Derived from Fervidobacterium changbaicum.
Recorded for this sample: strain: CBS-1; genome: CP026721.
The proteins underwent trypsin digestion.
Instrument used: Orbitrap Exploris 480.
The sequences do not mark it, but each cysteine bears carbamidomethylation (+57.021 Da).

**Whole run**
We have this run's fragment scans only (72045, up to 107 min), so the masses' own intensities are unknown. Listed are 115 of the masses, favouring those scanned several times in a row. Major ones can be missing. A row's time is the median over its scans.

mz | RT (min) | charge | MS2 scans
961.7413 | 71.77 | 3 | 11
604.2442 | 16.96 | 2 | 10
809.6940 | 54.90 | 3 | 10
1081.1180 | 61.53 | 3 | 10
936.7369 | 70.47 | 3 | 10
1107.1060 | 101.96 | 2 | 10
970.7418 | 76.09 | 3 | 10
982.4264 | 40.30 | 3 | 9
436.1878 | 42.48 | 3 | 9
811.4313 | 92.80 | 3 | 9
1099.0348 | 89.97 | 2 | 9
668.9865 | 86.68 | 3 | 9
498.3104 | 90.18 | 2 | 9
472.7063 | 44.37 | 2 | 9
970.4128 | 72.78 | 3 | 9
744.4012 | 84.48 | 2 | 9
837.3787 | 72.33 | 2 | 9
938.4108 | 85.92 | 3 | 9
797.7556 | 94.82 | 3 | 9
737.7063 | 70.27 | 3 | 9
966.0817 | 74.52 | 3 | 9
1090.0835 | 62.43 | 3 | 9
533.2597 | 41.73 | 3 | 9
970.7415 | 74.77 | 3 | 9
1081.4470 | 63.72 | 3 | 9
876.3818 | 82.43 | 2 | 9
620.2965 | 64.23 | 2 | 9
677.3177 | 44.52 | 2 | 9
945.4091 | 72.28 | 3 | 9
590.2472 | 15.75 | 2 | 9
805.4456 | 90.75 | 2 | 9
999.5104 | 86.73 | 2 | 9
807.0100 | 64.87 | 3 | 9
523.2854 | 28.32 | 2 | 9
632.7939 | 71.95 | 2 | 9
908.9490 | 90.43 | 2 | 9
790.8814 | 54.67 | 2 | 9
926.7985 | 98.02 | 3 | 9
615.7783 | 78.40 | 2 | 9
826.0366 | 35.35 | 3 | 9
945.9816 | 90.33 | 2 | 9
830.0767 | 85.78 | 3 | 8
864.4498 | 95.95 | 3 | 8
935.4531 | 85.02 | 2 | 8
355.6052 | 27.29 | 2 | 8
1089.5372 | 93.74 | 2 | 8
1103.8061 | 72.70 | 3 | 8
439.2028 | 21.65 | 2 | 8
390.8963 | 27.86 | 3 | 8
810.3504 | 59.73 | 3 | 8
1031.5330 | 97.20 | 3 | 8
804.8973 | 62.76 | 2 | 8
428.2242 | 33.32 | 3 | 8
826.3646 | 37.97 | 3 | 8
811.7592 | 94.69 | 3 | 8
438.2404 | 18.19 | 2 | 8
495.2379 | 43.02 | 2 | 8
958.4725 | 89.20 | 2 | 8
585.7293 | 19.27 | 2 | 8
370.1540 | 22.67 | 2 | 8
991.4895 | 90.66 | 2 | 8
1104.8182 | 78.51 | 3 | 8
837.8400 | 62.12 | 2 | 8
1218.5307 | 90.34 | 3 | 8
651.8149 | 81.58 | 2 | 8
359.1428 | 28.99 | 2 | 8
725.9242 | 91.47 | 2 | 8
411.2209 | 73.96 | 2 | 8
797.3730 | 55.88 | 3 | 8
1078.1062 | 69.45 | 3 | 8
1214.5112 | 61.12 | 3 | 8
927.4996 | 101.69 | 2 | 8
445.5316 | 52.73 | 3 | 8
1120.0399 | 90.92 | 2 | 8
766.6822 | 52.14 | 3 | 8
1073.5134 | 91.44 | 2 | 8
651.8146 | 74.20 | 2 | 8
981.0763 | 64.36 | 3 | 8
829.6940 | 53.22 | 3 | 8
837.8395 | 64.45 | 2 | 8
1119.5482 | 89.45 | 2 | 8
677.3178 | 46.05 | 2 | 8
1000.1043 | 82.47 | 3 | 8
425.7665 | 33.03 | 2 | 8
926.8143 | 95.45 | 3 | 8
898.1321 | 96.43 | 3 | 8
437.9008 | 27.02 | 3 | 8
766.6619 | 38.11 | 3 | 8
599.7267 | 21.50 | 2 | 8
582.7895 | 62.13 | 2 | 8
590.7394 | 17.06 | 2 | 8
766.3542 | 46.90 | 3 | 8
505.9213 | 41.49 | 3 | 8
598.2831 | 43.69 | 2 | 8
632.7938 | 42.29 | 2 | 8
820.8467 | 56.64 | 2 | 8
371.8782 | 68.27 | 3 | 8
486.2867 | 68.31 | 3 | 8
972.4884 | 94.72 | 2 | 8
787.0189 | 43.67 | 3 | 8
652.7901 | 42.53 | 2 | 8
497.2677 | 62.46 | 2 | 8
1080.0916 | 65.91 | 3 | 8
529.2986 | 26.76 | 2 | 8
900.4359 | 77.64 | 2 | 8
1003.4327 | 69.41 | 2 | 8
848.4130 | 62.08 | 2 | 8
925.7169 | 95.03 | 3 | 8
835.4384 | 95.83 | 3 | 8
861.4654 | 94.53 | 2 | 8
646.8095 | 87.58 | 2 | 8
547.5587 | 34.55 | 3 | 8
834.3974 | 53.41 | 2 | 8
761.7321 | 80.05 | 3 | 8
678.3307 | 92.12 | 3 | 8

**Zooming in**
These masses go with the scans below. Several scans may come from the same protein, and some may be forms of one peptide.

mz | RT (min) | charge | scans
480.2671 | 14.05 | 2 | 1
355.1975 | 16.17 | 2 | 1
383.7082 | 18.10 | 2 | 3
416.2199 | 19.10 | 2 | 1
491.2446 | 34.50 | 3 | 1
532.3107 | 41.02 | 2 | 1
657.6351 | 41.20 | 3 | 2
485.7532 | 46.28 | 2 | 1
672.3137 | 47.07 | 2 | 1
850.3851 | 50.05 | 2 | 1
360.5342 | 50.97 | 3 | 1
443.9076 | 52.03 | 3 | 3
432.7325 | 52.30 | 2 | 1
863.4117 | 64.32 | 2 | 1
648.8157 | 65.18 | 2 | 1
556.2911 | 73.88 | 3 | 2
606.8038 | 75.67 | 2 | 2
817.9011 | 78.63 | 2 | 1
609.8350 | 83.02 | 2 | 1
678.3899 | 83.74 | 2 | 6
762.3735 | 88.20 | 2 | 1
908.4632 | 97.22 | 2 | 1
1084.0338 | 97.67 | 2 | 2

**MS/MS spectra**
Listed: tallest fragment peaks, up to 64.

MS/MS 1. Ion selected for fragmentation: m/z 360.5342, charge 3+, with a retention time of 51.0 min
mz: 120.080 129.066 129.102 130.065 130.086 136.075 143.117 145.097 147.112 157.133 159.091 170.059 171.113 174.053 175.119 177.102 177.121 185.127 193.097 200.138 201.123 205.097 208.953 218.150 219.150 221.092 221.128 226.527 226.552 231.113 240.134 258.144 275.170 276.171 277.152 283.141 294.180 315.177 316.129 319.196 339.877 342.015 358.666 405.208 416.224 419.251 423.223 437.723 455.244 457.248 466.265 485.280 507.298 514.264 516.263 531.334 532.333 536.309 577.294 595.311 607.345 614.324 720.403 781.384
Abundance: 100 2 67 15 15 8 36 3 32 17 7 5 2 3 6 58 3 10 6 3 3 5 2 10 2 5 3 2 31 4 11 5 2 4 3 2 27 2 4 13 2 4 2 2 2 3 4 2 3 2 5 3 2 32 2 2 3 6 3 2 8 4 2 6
Interpreted peaks:
147.112  y1 +K
218.150  y2 +A
319.196  y3 +T
466.265  y4 +F
595.311  y5 +E
781.384  y6 +W
455.244  y7++ +K
171.113  b2 +GL
485.280  b4 +KW
614.324  b5 +E
129.102  y1-H2O
130.086  y1-NH3
200.138  y2-H2O
201.123  y2-NH3
577.294  y5-H2O
143.117  a2
120.080  imm F
159.091  imm W
What it could be:
1) GLKWEFTAK [0.99]
From: NADH-quinone oxidoreductase subunit NuoF (CBS1_03025, A0ABX5QR58)

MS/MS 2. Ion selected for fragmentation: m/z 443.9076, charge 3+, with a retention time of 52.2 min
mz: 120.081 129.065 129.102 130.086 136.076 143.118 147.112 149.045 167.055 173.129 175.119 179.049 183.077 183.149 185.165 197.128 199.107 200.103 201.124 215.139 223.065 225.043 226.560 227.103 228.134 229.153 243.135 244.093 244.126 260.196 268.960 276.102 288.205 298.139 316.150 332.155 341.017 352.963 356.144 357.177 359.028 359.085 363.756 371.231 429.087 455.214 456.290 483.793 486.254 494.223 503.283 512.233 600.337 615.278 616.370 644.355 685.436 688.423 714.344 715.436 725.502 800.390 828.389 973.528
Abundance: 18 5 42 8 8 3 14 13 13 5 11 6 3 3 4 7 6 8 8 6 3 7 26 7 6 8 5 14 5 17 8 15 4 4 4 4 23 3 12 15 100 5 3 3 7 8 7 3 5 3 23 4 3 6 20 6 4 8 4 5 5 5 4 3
Interpreted peaks:
147.112  y1 +K
260.196  y2 +I
503.283  y4 +NE
616.370  y5 +I
715.436  y6 +V
973.528  y8 +EE
615.278  b5
714.344  b6 +V
129.102  y1-H2O
130.086  y1-NH3
371.231  y3-H2O
486.254  y4-NH3
243.135  y4-H2O++
What it could be:
1) MKPEEVINEIK [0.99]
From: NADH-quinone oxidoreductase subunit NuoF (CBS1_03025, A0ABX5QR58)

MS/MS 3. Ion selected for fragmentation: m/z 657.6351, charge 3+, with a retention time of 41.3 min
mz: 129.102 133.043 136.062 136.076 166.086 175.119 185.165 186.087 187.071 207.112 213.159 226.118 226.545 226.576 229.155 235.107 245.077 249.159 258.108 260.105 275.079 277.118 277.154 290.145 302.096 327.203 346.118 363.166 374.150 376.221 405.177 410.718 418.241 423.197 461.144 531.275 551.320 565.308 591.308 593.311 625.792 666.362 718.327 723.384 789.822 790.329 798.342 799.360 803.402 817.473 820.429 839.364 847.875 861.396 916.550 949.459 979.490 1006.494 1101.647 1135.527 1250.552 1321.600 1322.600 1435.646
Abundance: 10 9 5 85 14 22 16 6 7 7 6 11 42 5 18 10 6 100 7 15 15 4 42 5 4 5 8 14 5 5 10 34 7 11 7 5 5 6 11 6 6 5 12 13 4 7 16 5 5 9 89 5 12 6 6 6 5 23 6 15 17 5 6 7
Interpreted peaks:
175.119  y1 +R
290.145  y2 +D
418.241  y3 +K
565.308  y4 +F
666.362  y5 +T
723.384  y6 +G
820.429  y7 +P
410.718  y7++
949.459  y8 +E
1006.494  y9 +G
1135.527  y10 +E
1250.552  y11 +D
625.792  y11++
1321.600  y12 +A
1435.646  y13 +N
718.327  y13++
798.342  y14++ +C
847.875  y15++ +V
277.154  b2 +YI
376.221  b3 +V
803.402  y7-NH3
789.822  y14-NH3++
839.364  y15-NH3++
249.159  a2
185.165  internal IV-CO
186.087  internal NA
187.071  internal AD
213.159  internal IV
245.077  internal DE
260.105  internal VC
275.079  internal CN
302.096  internal DEG
346.118  internal CNA
374.150  internal VCN
461.144  internal CNAD
133.043  imm C(cam)
136.076  imm Y
790.329  y14-NH3++ isotope
1322.600  y12 isotope
What it could be:
1) YIVCNADEGEPGTFKDR [0.99]
From: NADH-quinone oxidoreductase subunit NuoF (CBS1_03025, A0ABX5QR58)

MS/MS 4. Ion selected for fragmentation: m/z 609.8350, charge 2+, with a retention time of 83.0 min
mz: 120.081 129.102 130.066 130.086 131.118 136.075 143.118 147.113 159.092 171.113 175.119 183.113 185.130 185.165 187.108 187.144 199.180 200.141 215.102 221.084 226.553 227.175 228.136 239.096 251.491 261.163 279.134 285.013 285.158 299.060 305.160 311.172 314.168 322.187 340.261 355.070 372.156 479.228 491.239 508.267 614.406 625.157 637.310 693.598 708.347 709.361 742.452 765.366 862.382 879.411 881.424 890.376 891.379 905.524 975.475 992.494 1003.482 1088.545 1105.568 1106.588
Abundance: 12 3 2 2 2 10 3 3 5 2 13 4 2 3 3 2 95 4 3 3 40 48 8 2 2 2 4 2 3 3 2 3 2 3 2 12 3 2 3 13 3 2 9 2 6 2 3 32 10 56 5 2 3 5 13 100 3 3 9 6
Interpreted peaks:
175.119  y1 +R
322.187  y2 +F
508.267  y3 +W
637.310  y4 +E
708.347  y5 +A
765.366  y6 +G
879.411  y7 +N
992.494  y8 +L
227.175  b2 +II
340.261  b3 +L
305.160  y2-NH3
491.239  y3-NH3
862.382  y7-NH3
975.475  y8-NH3
1088.545  y9-NH3
199.180  a2
200.141  internal LN-CO
228.136  internal LN
285.158  internal LNG
120.081  imm F
159.092  imm W
What it could be:
1) IILNGAEWFR [0.99]
From: NADH-quinone oxidoreductase subunit NuoF (CBS1_03025, A0ABX5QR58)

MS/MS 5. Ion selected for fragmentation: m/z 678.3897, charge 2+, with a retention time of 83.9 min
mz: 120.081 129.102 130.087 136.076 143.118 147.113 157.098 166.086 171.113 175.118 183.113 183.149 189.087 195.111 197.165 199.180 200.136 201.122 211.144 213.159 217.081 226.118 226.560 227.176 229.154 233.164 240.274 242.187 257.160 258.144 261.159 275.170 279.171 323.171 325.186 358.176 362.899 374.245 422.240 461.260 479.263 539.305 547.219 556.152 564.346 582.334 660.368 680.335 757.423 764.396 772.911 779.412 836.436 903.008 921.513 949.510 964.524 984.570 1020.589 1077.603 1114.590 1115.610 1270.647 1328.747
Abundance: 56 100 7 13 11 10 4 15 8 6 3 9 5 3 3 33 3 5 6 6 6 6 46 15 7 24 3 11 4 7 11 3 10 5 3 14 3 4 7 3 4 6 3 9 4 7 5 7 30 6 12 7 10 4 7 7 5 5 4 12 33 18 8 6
Interpreted peaks:
166.086  y1 +F
279.171  y2 +L
660.368  y6
757.423  y7 +P
1114.590  y10 +PPY
242.187  b2 +LK
921.513  b8
461.260  b8++
1020.589  b9 +V
1077.603  b10 +G
539.305  b10++
261.159  y2-H2O
582.334  b5-NH3
323.171  internal PPQ
325.186  internal PQV
358.176  internal PPY
422.240  internal PPQV
479.263  internal PPQVG
680.335  internal PPYPPQ
120.081  imm F
136.076  imm Y
What it could be:
1) LKPPYPPQVGLF [0.99]
From: NADH-quinone oxidoreductase subunit NuoF (CBS1_03025, A0ABX5QR58)

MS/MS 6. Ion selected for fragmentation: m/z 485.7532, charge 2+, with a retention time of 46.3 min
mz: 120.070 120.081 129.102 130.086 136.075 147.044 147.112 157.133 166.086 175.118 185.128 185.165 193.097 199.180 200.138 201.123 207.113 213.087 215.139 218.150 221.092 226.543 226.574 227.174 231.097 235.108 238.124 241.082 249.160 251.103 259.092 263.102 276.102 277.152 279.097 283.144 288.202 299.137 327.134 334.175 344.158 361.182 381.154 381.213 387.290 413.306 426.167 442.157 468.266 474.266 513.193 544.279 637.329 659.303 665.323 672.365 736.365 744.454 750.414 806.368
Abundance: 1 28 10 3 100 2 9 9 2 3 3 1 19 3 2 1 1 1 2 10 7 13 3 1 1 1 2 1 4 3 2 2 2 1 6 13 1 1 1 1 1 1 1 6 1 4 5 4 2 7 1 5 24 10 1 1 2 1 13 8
Interpreted peaks:
361.182  y3 +RGE
474.266  y4 +I
637.329  y5 +Y
750.414  y6 +I
221.092  b2 +GY
334.175  b3 +I
344.158  y3-NH3
193.097  a2
249.160  internal YI-CO
277.152  internal YI
136.075  imm Y
What it could be:
1) GYIYIRGE [0.95]
From: NADH-quinone oxidoreductase subunit NuoF (CBS1_03025, A0ABX5QR58)

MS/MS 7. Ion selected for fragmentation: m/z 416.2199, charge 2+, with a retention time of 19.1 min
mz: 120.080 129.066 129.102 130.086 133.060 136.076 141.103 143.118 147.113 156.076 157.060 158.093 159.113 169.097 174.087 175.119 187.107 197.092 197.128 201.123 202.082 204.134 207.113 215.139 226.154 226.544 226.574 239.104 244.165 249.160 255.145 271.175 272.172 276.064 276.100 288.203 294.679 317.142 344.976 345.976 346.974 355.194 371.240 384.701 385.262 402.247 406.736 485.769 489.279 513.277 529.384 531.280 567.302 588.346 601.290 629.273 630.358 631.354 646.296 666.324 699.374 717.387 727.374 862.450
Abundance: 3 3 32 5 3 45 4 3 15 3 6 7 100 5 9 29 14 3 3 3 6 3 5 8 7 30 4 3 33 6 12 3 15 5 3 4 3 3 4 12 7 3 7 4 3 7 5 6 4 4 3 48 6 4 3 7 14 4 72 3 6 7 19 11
Interpreted peaks:
175.119  y1 +R
288.203  y2 +L
402.247  y3 +N
531.280  y4 +E
630.358  y5 +V
717.387  y6 +S
202.082  b2 +NS
158.093  y1-NH3
271.175  y2-NH3
513.277  y4-H2O
699.374  y6-H2O
174.087  a2
What it could be:
1) NSVENLR [0.99]
From: NADH-quinone oxidoreductase subunit NuoF (CBS1_03025, A0ABX5QR58)

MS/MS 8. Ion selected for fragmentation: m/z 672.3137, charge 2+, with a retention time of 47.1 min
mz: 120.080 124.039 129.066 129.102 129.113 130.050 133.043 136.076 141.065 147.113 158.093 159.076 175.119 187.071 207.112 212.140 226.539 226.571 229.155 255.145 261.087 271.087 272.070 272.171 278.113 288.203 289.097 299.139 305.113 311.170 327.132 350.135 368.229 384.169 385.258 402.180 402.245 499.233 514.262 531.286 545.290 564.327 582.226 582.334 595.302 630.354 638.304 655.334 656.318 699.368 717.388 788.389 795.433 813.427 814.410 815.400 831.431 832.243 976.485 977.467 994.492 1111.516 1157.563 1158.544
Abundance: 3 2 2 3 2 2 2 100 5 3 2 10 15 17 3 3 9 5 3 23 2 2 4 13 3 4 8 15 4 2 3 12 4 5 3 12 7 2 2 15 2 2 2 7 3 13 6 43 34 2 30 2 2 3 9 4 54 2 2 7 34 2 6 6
Against scan 7, the neutral mass is about 512.19 Da heavier. Shared peaks include scan 7's y1, y2, y3, y4, y5 and y6.
Interpreted peaks:
175.119  y1 +R
288.203  y2 +L
402.245  y3 +N
531.286  y4 +E
630.354  y5 +V
717.388  y6 +S
831.431  y7 +N
994.492  y8 +Y
1157.563  y9 +Y
187.071  b2 +GE
350.135  b3 +Y
158.093  y1-NH3
514.262  y4-NH3
813.427  y7-H2O
814.410  y7-NH3
976.485  y8-H2O
977.467  y8-NH3
159.076  a2
278.113  internal YN
299.139  internal YY-CO
327.132  internal YY
129.113  imm R
136.076  imm Y
What it could be:
1) GEYYNSVENLR [0.99]
From: NADH-quinone oxidoreductase subunit NuoF (CBS1_03025, A0ABX5QR58)

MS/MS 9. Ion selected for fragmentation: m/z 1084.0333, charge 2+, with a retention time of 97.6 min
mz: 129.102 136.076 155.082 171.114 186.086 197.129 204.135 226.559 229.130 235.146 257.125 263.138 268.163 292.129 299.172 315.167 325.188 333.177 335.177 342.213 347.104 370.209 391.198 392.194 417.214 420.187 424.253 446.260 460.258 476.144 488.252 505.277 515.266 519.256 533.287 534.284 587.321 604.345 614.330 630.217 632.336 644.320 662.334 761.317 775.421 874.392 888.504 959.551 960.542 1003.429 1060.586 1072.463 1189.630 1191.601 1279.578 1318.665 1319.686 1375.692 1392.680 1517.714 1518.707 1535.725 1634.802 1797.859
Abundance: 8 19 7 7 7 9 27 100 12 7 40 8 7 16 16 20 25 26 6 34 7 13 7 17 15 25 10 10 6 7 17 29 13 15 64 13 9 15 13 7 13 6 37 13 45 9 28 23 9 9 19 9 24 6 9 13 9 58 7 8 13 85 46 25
Interpreted peaks:
204.135  y2 +GK
333.177  y3 +E
446.260  y4 +I
533.287  y5 +S
662.334  y6 +E
775.421  y7 +L
888.504  y8 +L
959.551  y9 +A
1060.586  y10 +T
1189.630  y11 +E
1318.665  y12 +E
1375.692  y13 +G
1535.725  y14 +C
1797.859  y16 +YV
171.114  b2 +LG
299.172  b4 +AG
370.209  b5 +A
632.336  b7 +YV
1279.578  b13
129.102  y1-H2O
315.167  y3-H2O
644.320  y6-H2O
1517.714  y14-H2O
1518.707  y14-NH3
515.266  b6-H2O
614.330  b7-H2O
342.213  a5
604.345  a7
186.086  internal GAG
235.146  internal YV-CO
257.125  internal GAGA
263.138  internal YV
292.129  internal GAY
347.104  internal CGE
391.198  internal GAYV
476.144  internal CGEE
136.076  imm Y
What it could be:
1) LGAGAYVCGEETALLESIEGK [0.99]
From: NADH-quinone oxidoreductase subunit NuoF (CBS1_03025, A0ABX5QR58)

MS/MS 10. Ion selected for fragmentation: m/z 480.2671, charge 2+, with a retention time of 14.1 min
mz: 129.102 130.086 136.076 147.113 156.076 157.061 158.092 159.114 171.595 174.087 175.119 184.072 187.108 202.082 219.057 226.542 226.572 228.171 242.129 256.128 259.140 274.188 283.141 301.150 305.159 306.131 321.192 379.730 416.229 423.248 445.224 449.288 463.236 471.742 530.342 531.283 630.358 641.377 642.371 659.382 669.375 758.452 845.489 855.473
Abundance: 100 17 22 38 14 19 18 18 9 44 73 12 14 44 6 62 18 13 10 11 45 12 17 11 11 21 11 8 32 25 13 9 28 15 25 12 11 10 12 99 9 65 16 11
Relative to scan 7, the neutral mass is about 128.09 Da heavier. The peaks in common include scan 7's b2. Shifted by that mass: that scan's y3 to 530.342 (y4 here), y4 to 659.382 (y5 here), y5 to 758.452 (y6 here), y6 to 845.489 (y7 here).
Interpreted peaks:
147.113  y1 +K
530.342  y4 +NLR
659.382  y5 +E
758.452  y6 +V
379.730  y6++
845.489  y7 +S
423.248  y7++
202.082  b2 +NS
301.150  b3 +V
129.102  y1-H2O
130.086  y1-NH3
641.377  y5-H2O
321.192  y5-H2O++
184.072  b2-H2O
283.141  b3-H2O
174.087  a2
159.114  internal SV-CO
187.108  internal SV
What it could be:
1) NSVENLRK [0.99]
From: NADH-quinone oxidoreductase subunit NuoF (CBS1_03025, A0ABX5QR58)

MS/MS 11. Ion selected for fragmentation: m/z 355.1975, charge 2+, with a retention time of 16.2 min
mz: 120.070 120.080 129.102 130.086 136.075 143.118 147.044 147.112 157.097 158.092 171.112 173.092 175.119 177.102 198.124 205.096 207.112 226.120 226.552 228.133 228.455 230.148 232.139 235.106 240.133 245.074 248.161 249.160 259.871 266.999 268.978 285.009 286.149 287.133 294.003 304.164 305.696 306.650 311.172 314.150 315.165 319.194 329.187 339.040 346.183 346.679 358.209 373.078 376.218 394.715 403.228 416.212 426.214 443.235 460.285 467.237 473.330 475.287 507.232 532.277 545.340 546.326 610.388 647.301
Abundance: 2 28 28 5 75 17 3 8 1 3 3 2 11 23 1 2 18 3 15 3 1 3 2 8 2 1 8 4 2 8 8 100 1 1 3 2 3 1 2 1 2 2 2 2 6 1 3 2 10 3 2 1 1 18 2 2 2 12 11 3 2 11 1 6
Interpreted peaks:
147.112  y1 +K
248.161  y2 +T
319.194  y3 +A
376.218  y4 +G
475.287  y5 +V
546.326  y6 +A
235.106  b2 +YA
129.102  y1-H2O
130.086  y1-NH3
230.148  y2-H2O
358.209  y4-H2O
207.112  a2
346.679  precursor-NH3++
228.133  internal AVG
136.075  imm Y
What it could be:
1) YAVGATK [0.99]
From: NADH-quinone oxidoreductase subunit NuoF (CBS1_03025, A0ABX5QR58)

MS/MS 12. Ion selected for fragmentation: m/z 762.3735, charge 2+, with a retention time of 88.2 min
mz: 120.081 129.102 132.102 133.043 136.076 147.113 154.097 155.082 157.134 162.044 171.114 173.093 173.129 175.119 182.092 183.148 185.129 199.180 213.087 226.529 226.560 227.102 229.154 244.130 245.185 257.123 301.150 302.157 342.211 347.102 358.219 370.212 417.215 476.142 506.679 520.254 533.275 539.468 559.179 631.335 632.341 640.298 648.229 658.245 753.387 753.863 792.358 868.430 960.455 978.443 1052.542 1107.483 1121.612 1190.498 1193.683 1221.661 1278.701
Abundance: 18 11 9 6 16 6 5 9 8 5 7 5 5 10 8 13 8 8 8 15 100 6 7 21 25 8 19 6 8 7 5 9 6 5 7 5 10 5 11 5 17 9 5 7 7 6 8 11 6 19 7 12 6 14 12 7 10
Relative to scan 9, the neutral mass is about 643.32 Da lighter. Recurring here: scan 9's b2, b5 and b7. Moved by the same mass: scan 9's y7 to 132.102 (y1 here), y8 to 245.185 (y2 here).
Interpreted peaks:
132.102  y1 +L
245.185  y2 +L
171.114  b2 +LG
370.212  b5 +AGA
533.275  b6 +Y
632.341  b7 +V
978.443  b10 +CGE
1107.483  b11 +E
753.863  precursor-NH3++
347.102  internal CGE
133.043  imm C(cam)
136.076  imm Y
What it could be:
1) LGAGAYVCGEETALL [0.99]
From: NADH-quinone oxidoreductase subunit NuoF (CBS1_03025, A0ABX5QR58)

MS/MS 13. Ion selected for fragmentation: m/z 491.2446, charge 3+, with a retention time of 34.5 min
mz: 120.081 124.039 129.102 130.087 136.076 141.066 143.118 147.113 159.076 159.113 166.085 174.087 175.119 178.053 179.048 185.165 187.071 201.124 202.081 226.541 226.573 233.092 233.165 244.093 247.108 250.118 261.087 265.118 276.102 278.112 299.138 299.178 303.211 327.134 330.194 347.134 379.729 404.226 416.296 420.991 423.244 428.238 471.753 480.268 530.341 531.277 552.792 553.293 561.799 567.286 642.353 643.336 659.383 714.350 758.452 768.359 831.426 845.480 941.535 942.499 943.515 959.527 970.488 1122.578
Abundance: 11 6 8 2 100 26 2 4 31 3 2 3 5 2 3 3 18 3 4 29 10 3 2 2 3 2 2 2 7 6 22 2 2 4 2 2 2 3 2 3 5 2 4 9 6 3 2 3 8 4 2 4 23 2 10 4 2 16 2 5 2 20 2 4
Relative to scan 8, this peptide measures about 128.10 Da heavier. Shared peaks include scan 8's b2. Shifted by that mass: that scan's y1 to 303.211 (y2 here), y2 to 416.296 (y3 here), y3 to 530.341 (y4 here), y4 to 659.383 (y5 here), y5 to 758.452 (y6 here).
Interpreted peaks:
147.113  y1 +K
303.211  y2 +R
416.296  y3 +L
530.341  y4 +N
659.383  y5 +E
330.194  y5++
758.452  y6 +V
379.729  y6++
845.480  y7 +S
423.244  y7++
959.527  y8 +N
480.268  y8++
1122.578  y9 +Y
561.799  y9++
643.336  y10++ +Y
187.071  b2 +GE
129.102  y1-H2O
130.087  y1-NH3
642.353  y5-NH3
942.499  y8-NH3
471.753  y8-NH3++
552.792  y9-H2O++
553.293  y9-NH3++
159.076  a2
174.087  internal NS-CO
202.081  internal NS
244.093  internal EN
250.118  internal YN-CO
278.112  internal YN
299.138  internal YY-CO
327.134  internal YY
136.076  imm Y
What it could be:
1) GEYYNSVENLRK [0.99]
From: NADH-quinone oxidoreductase subunit NuoF (CBS1_03025, A0ABX5QR58)

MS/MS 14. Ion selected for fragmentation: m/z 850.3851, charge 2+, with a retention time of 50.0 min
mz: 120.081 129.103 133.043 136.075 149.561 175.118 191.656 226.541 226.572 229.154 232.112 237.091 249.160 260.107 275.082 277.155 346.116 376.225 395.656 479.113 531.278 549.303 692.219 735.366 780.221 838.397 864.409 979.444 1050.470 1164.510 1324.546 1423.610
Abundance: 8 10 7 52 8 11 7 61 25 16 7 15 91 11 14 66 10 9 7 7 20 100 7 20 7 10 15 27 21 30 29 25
Against scan 3, this peptide measures about 271.13 Da lighter. Recurring here: scan 3's b2 and b3. Shifted by that mass: scan 3's y7 to 549.303 (y5 here), y9 to 735.366 (y7 here), y10 to 864.409 (y8 here), y11 to 979.444 (y9 here), y12 to 1050.470 (y10 here).
Interpreted peaks:
549.303  y5
735.366  y7 +GE
864.409  y8 +E
979.444  y9 +D
1050.470  y10 +A
1164.510  y11 +N
1324.546  y12 +C
1423.610  y13 +V
277.155  b2 +YI
376.225  b3 +V
129.103  y1-H2O
249.160  a2
232.112  internal VC-CO
260.107  internal VC
275.082  internal CN
346.116  internal CNA
120.081  imm F
133.043  imm C(cam)
136.075  imm Y
What it could be:
1) YIVCNADEGEPGTFK [0.99]
From: NADH-quinone oxidoreductase subunit NuoF (CBS1_03025, A0ABX5QR58)

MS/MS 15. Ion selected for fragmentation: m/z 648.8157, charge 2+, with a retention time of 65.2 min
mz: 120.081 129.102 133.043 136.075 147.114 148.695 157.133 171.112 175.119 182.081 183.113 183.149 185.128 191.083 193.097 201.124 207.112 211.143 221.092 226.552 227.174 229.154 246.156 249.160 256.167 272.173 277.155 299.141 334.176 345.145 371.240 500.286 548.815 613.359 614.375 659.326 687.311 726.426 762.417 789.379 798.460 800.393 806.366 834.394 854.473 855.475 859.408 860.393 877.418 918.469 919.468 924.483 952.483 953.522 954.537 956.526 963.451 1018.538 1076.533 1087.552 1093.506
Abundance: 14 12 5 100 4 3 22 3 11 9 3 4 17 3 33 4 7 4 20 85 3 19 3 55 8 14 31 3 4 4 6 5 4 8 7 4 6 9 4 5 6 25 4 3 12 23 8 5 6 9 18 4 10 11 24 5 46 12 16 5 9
Against scan 6, the neutral mass is about 326.12 Da heavier. The peaks in common include that scan's b2 and b3. Shifted by that mass: that scan's y3 to 687.311 (y5 here), y4 to 800.393 (y6 here), y5 to 963.451 (y7 here), y6 to 1076.533 (y8 here).
Interpreted peaks:
182.081  y1 +Y
345.145  y2 +Y
687.311  y5 +RGE
800.393  y6 +I
963.451  y7 +Y
1076.533  y8 +I
221.092  b2 +GY
334.176  b3 +I
952.483  b8
193.097  a2
136.075  imm Y
What it could be:
1) GYIYIRGEYY [0.99]
From: NADH-quinone oxidoreductase subunit NuoF (CBS1_03025, A0ABX5QR58)

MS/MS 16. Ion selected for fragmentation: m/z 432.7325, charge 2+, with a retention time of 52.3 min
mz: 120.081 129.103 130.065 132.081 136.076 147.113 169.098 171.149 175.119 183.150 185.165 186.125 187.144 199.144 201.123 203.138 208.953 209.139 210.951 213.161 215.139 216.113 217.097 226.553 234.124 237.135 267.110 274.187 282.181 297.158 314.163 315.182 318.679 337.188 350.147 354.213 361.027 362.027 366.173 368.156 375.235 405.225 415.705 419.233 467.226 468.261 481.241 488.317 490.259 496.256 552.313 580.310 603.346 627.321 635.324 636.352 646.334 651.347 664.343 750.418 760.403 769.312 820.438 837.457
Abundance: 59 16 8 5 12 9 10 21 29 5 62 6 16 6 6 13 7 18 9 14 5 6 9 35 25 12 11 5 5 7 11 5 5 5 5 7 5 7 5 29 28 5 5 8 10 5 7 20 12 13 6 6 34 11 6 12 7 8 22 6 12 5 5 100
Interpreted peaks:
175.119  y1 +R
274.187  y2 +V
375.235  y3 +T
488.317  y4 +L
603.346  y5 +D
750.418  y6 +F
234.124  a2
120.081  imm F
What it could be:
1) NFDLTVR [0.99]
From: NADH-quinone oxidoreductase subunit NuoF (CBS1_03025, A0ABX5QR58)

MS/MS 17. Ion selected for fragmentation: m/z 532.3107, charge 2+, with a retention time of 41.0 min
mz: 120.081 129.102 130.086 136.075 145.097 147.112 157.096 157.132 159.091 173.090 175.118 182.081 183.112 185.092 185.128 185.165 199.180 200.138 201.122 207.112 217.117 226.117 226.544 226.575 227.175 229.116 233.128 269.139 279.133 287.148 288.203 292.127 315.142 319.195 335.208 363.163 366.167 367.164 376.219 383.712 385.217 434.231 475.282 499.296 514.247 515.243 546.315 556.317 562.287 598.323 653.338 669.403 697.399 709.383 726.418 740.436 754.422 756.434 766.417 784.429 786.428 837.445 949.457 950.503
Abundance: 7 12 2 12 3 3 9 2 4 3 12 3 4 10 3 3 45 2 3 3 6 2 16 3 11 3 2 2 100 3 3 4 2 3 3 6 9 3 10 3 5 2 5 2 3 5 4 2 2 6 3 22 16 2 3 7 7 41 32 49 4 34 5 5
Against scan 11, the neutral mass is about 354.23 Da heavier. Recurring here: that scan's y1, y3, y4, y5 and y6.
Interpreted peaks:
147.112  y1 +K
319.195  y3 +AT
376.219  y4 +G
475.282  y5 +V
546.315  y6 +A
709.383  y7 +Y
766.417  y8 +G
383.712  y8++
837.445  y9 +A
227.175  b2 +II
129.102  y1-H2O
130.086  y1-NH3
199.180  a2
292.127  internal AGY
363.163  internal AGYA
136.075  imm Y
What it could be:
1) IIAGYAVGATK [0.99]
From: NADH-quinone oxidoreductase subunit NuoF (CBS1_03025, A0ABX5QR58)

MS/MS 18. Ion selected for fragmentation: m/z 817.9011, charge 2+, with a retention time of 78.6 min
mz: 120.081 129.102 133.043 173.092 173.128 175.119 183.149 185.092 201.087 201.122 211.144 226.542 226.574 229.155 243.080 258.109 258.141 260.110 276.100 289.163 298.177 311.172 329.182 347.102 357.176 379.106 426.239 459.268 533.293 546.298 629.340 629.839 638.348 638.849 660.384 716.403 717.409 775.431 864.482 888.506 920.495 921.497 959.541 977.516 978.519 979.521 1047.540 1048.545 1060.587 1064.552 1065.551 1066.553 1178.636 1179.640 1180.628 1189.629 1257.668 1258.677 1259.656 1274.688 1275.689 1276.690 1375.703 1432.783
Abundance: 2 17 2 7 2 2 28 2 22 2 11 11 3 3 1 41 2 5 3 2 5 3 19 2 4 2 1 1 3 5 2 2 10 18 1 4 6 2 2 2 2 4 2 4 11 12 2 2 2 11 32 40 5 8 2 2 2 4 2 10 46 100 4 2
Compared with scan 9, this peptide measures about 532.26 Da lighter. Shared peaks include that scan's y5, y7, y8, y9, y10, y11 and y13.
Interpreted peaks:
533.293  y5
775.431  y7 +LE
888.506  y8 +L
959.541  y9 +A
1060.587  y10 +T
1189.629  y11 +E
1375.703  y13 +GE
260.110  b2 +VC
129.102  y1-H2O
133.043  imm C(cam)
What it could be:
1) VCGEETALLESIEGK [0.85]
From: NADH-quinone oxidoreductase subunit NuoF (CBS1_03025, A0ABX5QR58)

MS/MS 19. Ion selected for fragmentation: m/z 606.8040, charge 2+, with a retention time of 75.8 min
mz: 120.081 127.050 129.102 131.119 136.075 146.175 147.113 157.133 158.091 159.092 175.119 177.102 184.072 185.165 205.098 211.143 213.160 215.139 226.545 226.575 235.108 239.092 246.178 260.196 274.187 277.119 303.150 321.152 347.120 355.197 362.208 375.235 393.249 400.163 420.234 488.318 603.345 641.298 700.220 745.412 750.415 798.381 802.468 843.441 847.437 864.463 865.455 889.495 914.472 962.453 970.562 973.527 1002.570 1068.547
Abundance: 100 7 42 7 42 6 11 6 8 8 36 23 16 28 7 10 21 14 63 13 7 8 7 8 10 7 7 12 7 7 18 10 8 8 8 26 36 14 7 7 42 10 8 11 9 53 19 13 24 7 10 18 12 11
Compared with scan 16, this peptide measures about 348.14 Da heavier. The peaks in common include that scan's y1, y2, y3, y4, y5 and y6.
Interpreted peaks:
175.119  y1 +R
274.187  y2 +V
375.235  y3 +T
488.318  y4 +L
603.345  y5 +D
750.415  y6 +F
864.463  y7 +N
1068.547  y9 +GF
158.091  y1-NH3
847.437  y7-NH3
127.050  b2-H2O
184.072  b3-H2O
120.081  imm F
What it could be:
1) GSGFNFDLTVR [0.99]
From: NADH-quinone oxidoreductase subunit NuoF (CBS1_03025, A0ABX5QR58)

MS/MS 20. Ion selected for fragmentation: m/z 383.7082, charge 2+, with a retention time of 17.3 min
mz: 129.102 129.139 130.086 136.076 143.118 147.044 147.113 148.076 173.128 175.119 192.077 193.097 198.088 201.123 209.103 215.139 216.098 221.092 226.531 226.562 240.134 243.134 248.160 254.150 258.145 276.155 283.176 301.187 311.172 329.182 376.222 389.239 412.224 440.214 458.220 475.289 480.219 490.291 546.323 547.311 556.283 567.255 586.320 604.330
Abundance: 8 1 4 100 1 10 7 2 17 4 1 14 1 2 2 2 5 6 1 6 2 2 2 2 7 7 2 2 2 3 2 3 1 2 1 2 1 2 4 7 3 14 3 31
Against scan 11, the neutral mass is about 57.02 Da heavier. The peaks in common include scan 11's y1, y2, y4, y5 and y6.
Interpreted peaks:
147.113  y1 +K
248.160  y2 +T
376.222  y4 +GA
475.289  y5 +V
546.323  y6 +A
221.092  b2 +GY
129.102  y1-H2O
130.086  y1-NH3
301.187  y3-H2O
193.097  a2
329.182  internal VGAT
136.076  imm Y
What it could be:
1) GYAVGATK [0.80]
From: NADH-quinone oxidoreductase subunit NuoF (CBS1_03025, A0ABX5QR58), if the peptide is right

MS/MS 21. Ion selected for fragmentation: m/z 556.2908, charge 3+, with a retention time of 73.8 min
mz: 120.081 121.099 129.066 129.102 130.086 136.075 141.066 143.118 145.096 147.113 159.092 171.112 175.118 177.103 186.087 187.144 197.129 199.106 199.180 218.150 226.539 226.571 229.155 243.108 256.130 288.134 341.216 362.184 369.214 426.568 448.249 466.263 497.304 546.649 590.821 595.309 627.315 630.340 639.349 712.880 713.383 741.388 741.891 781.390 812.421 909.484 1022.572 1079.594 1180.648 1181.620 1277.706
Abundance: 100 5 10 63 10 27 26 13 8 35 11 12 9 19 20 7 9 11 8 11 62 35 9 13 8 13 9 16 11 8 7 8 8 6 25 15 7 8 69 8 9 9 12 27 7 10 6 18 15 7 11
Compared with scan 1, the neutral mass is about 587.27 Da heavier. The peaks in common include scan 1's y1, y2, y4, y5 and y6.
Interpreted peaks:
147.113  y1 +K
218.150  y2 +A
466.263  y4 +FT
595.309  y5 +E
781.390  y6 +W
909.484  y7 +K
1022.572  y8 +L
1079.594  y9 +G
1180.648  y10 +T
590.821  y10++
1277.706  y11 +P
639.349  y11++
712.880  y12++ +F
741.388  y13++ +G
186.087  b3 +GGA
243.108  b4 +G
129.102  y1-H2O
130.086  y1-NH3
448.249  y4-H2O
630.340  y11-H2O++
129.066  internal GA
143.118  internal GL-CO
171.112  internal GL
199.106  internal PT
256.130  internal PTG
369.214  internal PTGL
120.081  imm F
159.092  imm W
713.383  y12++ isotope
741.891  y13++ isotope
What it could be:
1) GGAGFPTGLKWEFTAK [0.99]
From: NADH-quinone oxidoreductase subunit NuoF (CBS1_03025, A0ABX5QR58)

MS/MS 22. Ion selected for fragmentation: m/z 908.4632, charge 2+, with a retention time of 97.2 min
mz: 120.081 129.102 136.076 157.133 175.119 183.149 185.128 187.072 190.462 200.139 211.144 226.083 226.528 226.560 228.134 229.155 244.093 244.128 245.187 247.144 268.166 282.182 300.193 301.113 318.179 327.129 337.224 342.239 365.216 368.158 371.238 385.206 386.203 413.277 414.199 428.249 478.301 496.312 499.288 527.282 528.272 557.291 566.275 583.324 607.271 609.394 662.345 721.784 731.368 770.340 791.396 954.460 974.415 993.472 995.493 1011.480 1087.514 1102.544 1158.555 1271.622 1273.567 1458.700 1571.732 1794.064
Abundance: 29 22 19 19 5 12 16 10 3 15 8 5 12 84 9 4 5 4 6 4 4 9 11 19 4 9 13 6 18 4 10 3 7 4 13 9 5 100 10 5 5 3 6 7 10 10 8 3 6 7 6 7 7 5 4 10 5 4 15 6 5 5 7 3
Interpreted peaks:
245.187  y2 +IL
185.128  b2 +AI
428.249  b4 +KD
499.288  b5 +A
662.345  b6 +Y
791.396  b7 +E
954.460  b8 +Y
1011.480  b9 +G
1158.555  b10 +F
1271.622  b11 +L
1571.732  b14 +GEN
527.282  y5-H2O
528.272  y5-NH3
993.472  b9-H2O
157.133  a2
301.113  internal GEN
368.158  internal YGF
414.199  internal LGEN
120.081  imm F
136.076  imm Y
What it could be:
1) AIKDAYEYGFLGENIL [0.99]
From: NADH-quinone oxidoreductase subunit NuoF (CBS1_03025, A0ABX5QR58)

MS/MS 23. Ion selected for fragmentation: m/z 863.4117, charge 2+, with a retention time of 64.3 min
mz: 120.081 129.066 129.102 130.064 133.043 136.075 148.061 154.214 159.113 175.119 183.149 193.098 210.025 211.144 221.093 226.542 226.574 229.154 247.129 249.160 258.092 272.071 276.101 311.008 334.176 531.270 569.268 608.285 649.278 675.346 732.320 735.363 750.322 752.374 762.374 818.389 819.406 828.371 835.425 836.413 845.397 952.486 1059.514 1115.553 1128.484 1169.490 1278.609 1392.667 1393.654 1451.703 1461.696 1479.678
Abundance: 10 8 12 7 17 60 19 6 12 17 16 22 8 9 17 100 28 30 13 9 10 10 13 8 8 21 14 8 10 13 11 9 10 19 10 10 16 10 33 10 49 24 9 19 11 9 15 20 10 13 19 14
Against scan 15, this peptide measures about 429.19 Da heavier. Shared peaks include scan 15's b2, b3 and b8.
Interpreted peaks:
148.061  y1 +E
247.129  y2 +V
221.093  b2 +GY
334.176  b3 +I
952.486  b8
1115.553  b9 +Y
1278.609  b10 +Y
1392.667  b11 +N
1479.678  b12 +S
1461.696  b12-H2O
193.098  a2
1451.703  a12
136.075  imm Y
What it could be:
1) GYIYIRGEYYNSVE [0.99]
From: NADH-quinone oxidoreductase subunit NuoF (CBS1_03025, A0ABX5QR58)

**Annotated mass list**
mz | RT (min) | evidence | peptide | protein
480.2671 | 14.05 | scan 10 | NSVENLRK | NADH-quinone oxidoreductase subunit NuoF (A0ABX5QR58)
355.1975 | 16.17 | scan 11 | YAVGATK | NADH-quinone oxidoreductase subunit NuoF (A0ABX5QR58)
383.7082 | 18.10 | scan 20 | GYAVGATK (uncertain) | NADH-quinone oxidoreductase subunit NuoF (A0ABX5QR58), if the peptide is right
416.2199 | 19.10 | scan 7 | NSVENLR | NADH-quinone oxidoreductase subunit NuoF (A0ABX5QR58)
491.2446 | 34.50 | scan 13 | GEYYNSVENLRK | NADH-quinone oxidoreductase subunit NuoF (A0ABX5QR58)
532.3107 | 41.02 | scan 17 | IIAGYAVGATK | NADH-quinone oxidoreductase subunit NuoF (A0ABX5QR58)
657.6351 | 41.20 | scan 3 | YIVCNADEGEPGTFKDR | NADH-quinone oxidoreductase subunit NuoF (A0ABX5QR58)
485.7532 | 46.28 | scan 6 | GYIYIRGE | NADH-quinone oxidoreductase subunit NuoF (A0ABX5QR58)
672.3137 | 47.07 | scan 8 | GEYYNSVENLR | NADH-quinone oxidoreductase subunit NuoF (A0ABX5QR58)
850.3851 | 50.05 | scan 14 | YIVCNADEGEPGTFK | NADH-quinone oxidoreductase subunit NuoF (A0ABX5QR58)
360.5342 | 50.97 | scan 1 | GLKWEFTAK | NADH-quinone oxidoreductase subunit NuoF (A0ABX5QR58)
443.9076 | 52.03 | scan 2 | MKPEEVINEIK | NADH-quinone oxidoreductase subunit NuoF (A0ABX5QR58)
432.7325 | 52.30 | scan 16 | NFDLTVR | NADH-quinone oxidoreductase subunit NuoF (A0ABX5QR58)
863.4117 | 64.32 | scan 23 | GYIYIRGEYYNSVE | NADH-quinone oxidoreductase subunit NuoF (A0ABX5QR58)
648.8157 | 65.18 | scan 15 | GYIYIRGEYY | NADH-quinone oxidoreductase subunit NuoF (A0ABX5QR58)
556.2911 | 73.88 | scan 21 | GGAGFPTGLKWEFTAK | NADH-quinone oxidoreductase subunit NuoF (A0ABX5QR58)
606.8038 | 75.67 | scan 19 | GSGFNFDLTVR | NADH-quinone oxidoreductase subunit NuoF (A0ABX5QR58)
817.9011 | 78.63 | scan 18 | VCGEETALLESIEGK | NADH-quinone oxidoreductase subunit NuoF (A0ABX5QR58)
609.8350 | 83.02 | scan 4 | IILNGAEWFR | NADH-quinone oxidoreductase subunit NuoF (A0ABX5QR58)
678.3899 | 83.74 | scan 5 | LKPPYPPQVGLF | NADH-quinone oxidoreductase subunit NuoF (A0ABX5QR58)
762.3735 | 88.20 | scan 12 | LGAGAYVCGEETALL | NADH-quinone oxidoreductase subunit NuoF (A0ABX5QR58)
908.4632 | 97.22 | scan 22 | AIKDAYEYGFLGENIL | NADH-quinone oxidoreductase subunit NuoF (A0ABX5QR58)
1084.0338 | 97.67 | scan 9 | LGAGAYVCGEETALLESIEGK | NADH-quinone oxidoreductase subunit NuoF (A0ABX5QR58)

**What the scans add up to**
- Scans 1, 2, 3, 4, 5, 6, 7, 8, 9, 10, 11, 12, 13, 14, 15, 16, 17, 18, 19, 21, 22 and 23: 22 peptides of NADH-quinone oxidoreductase subunit NuoF (CBS1_03025, A0ABX5QR58). These scans cover residues 140-150, 158-173, 180-196, 211-287, 293-304 and 322-331 of its 537 residues. Scan 20 may belong here too.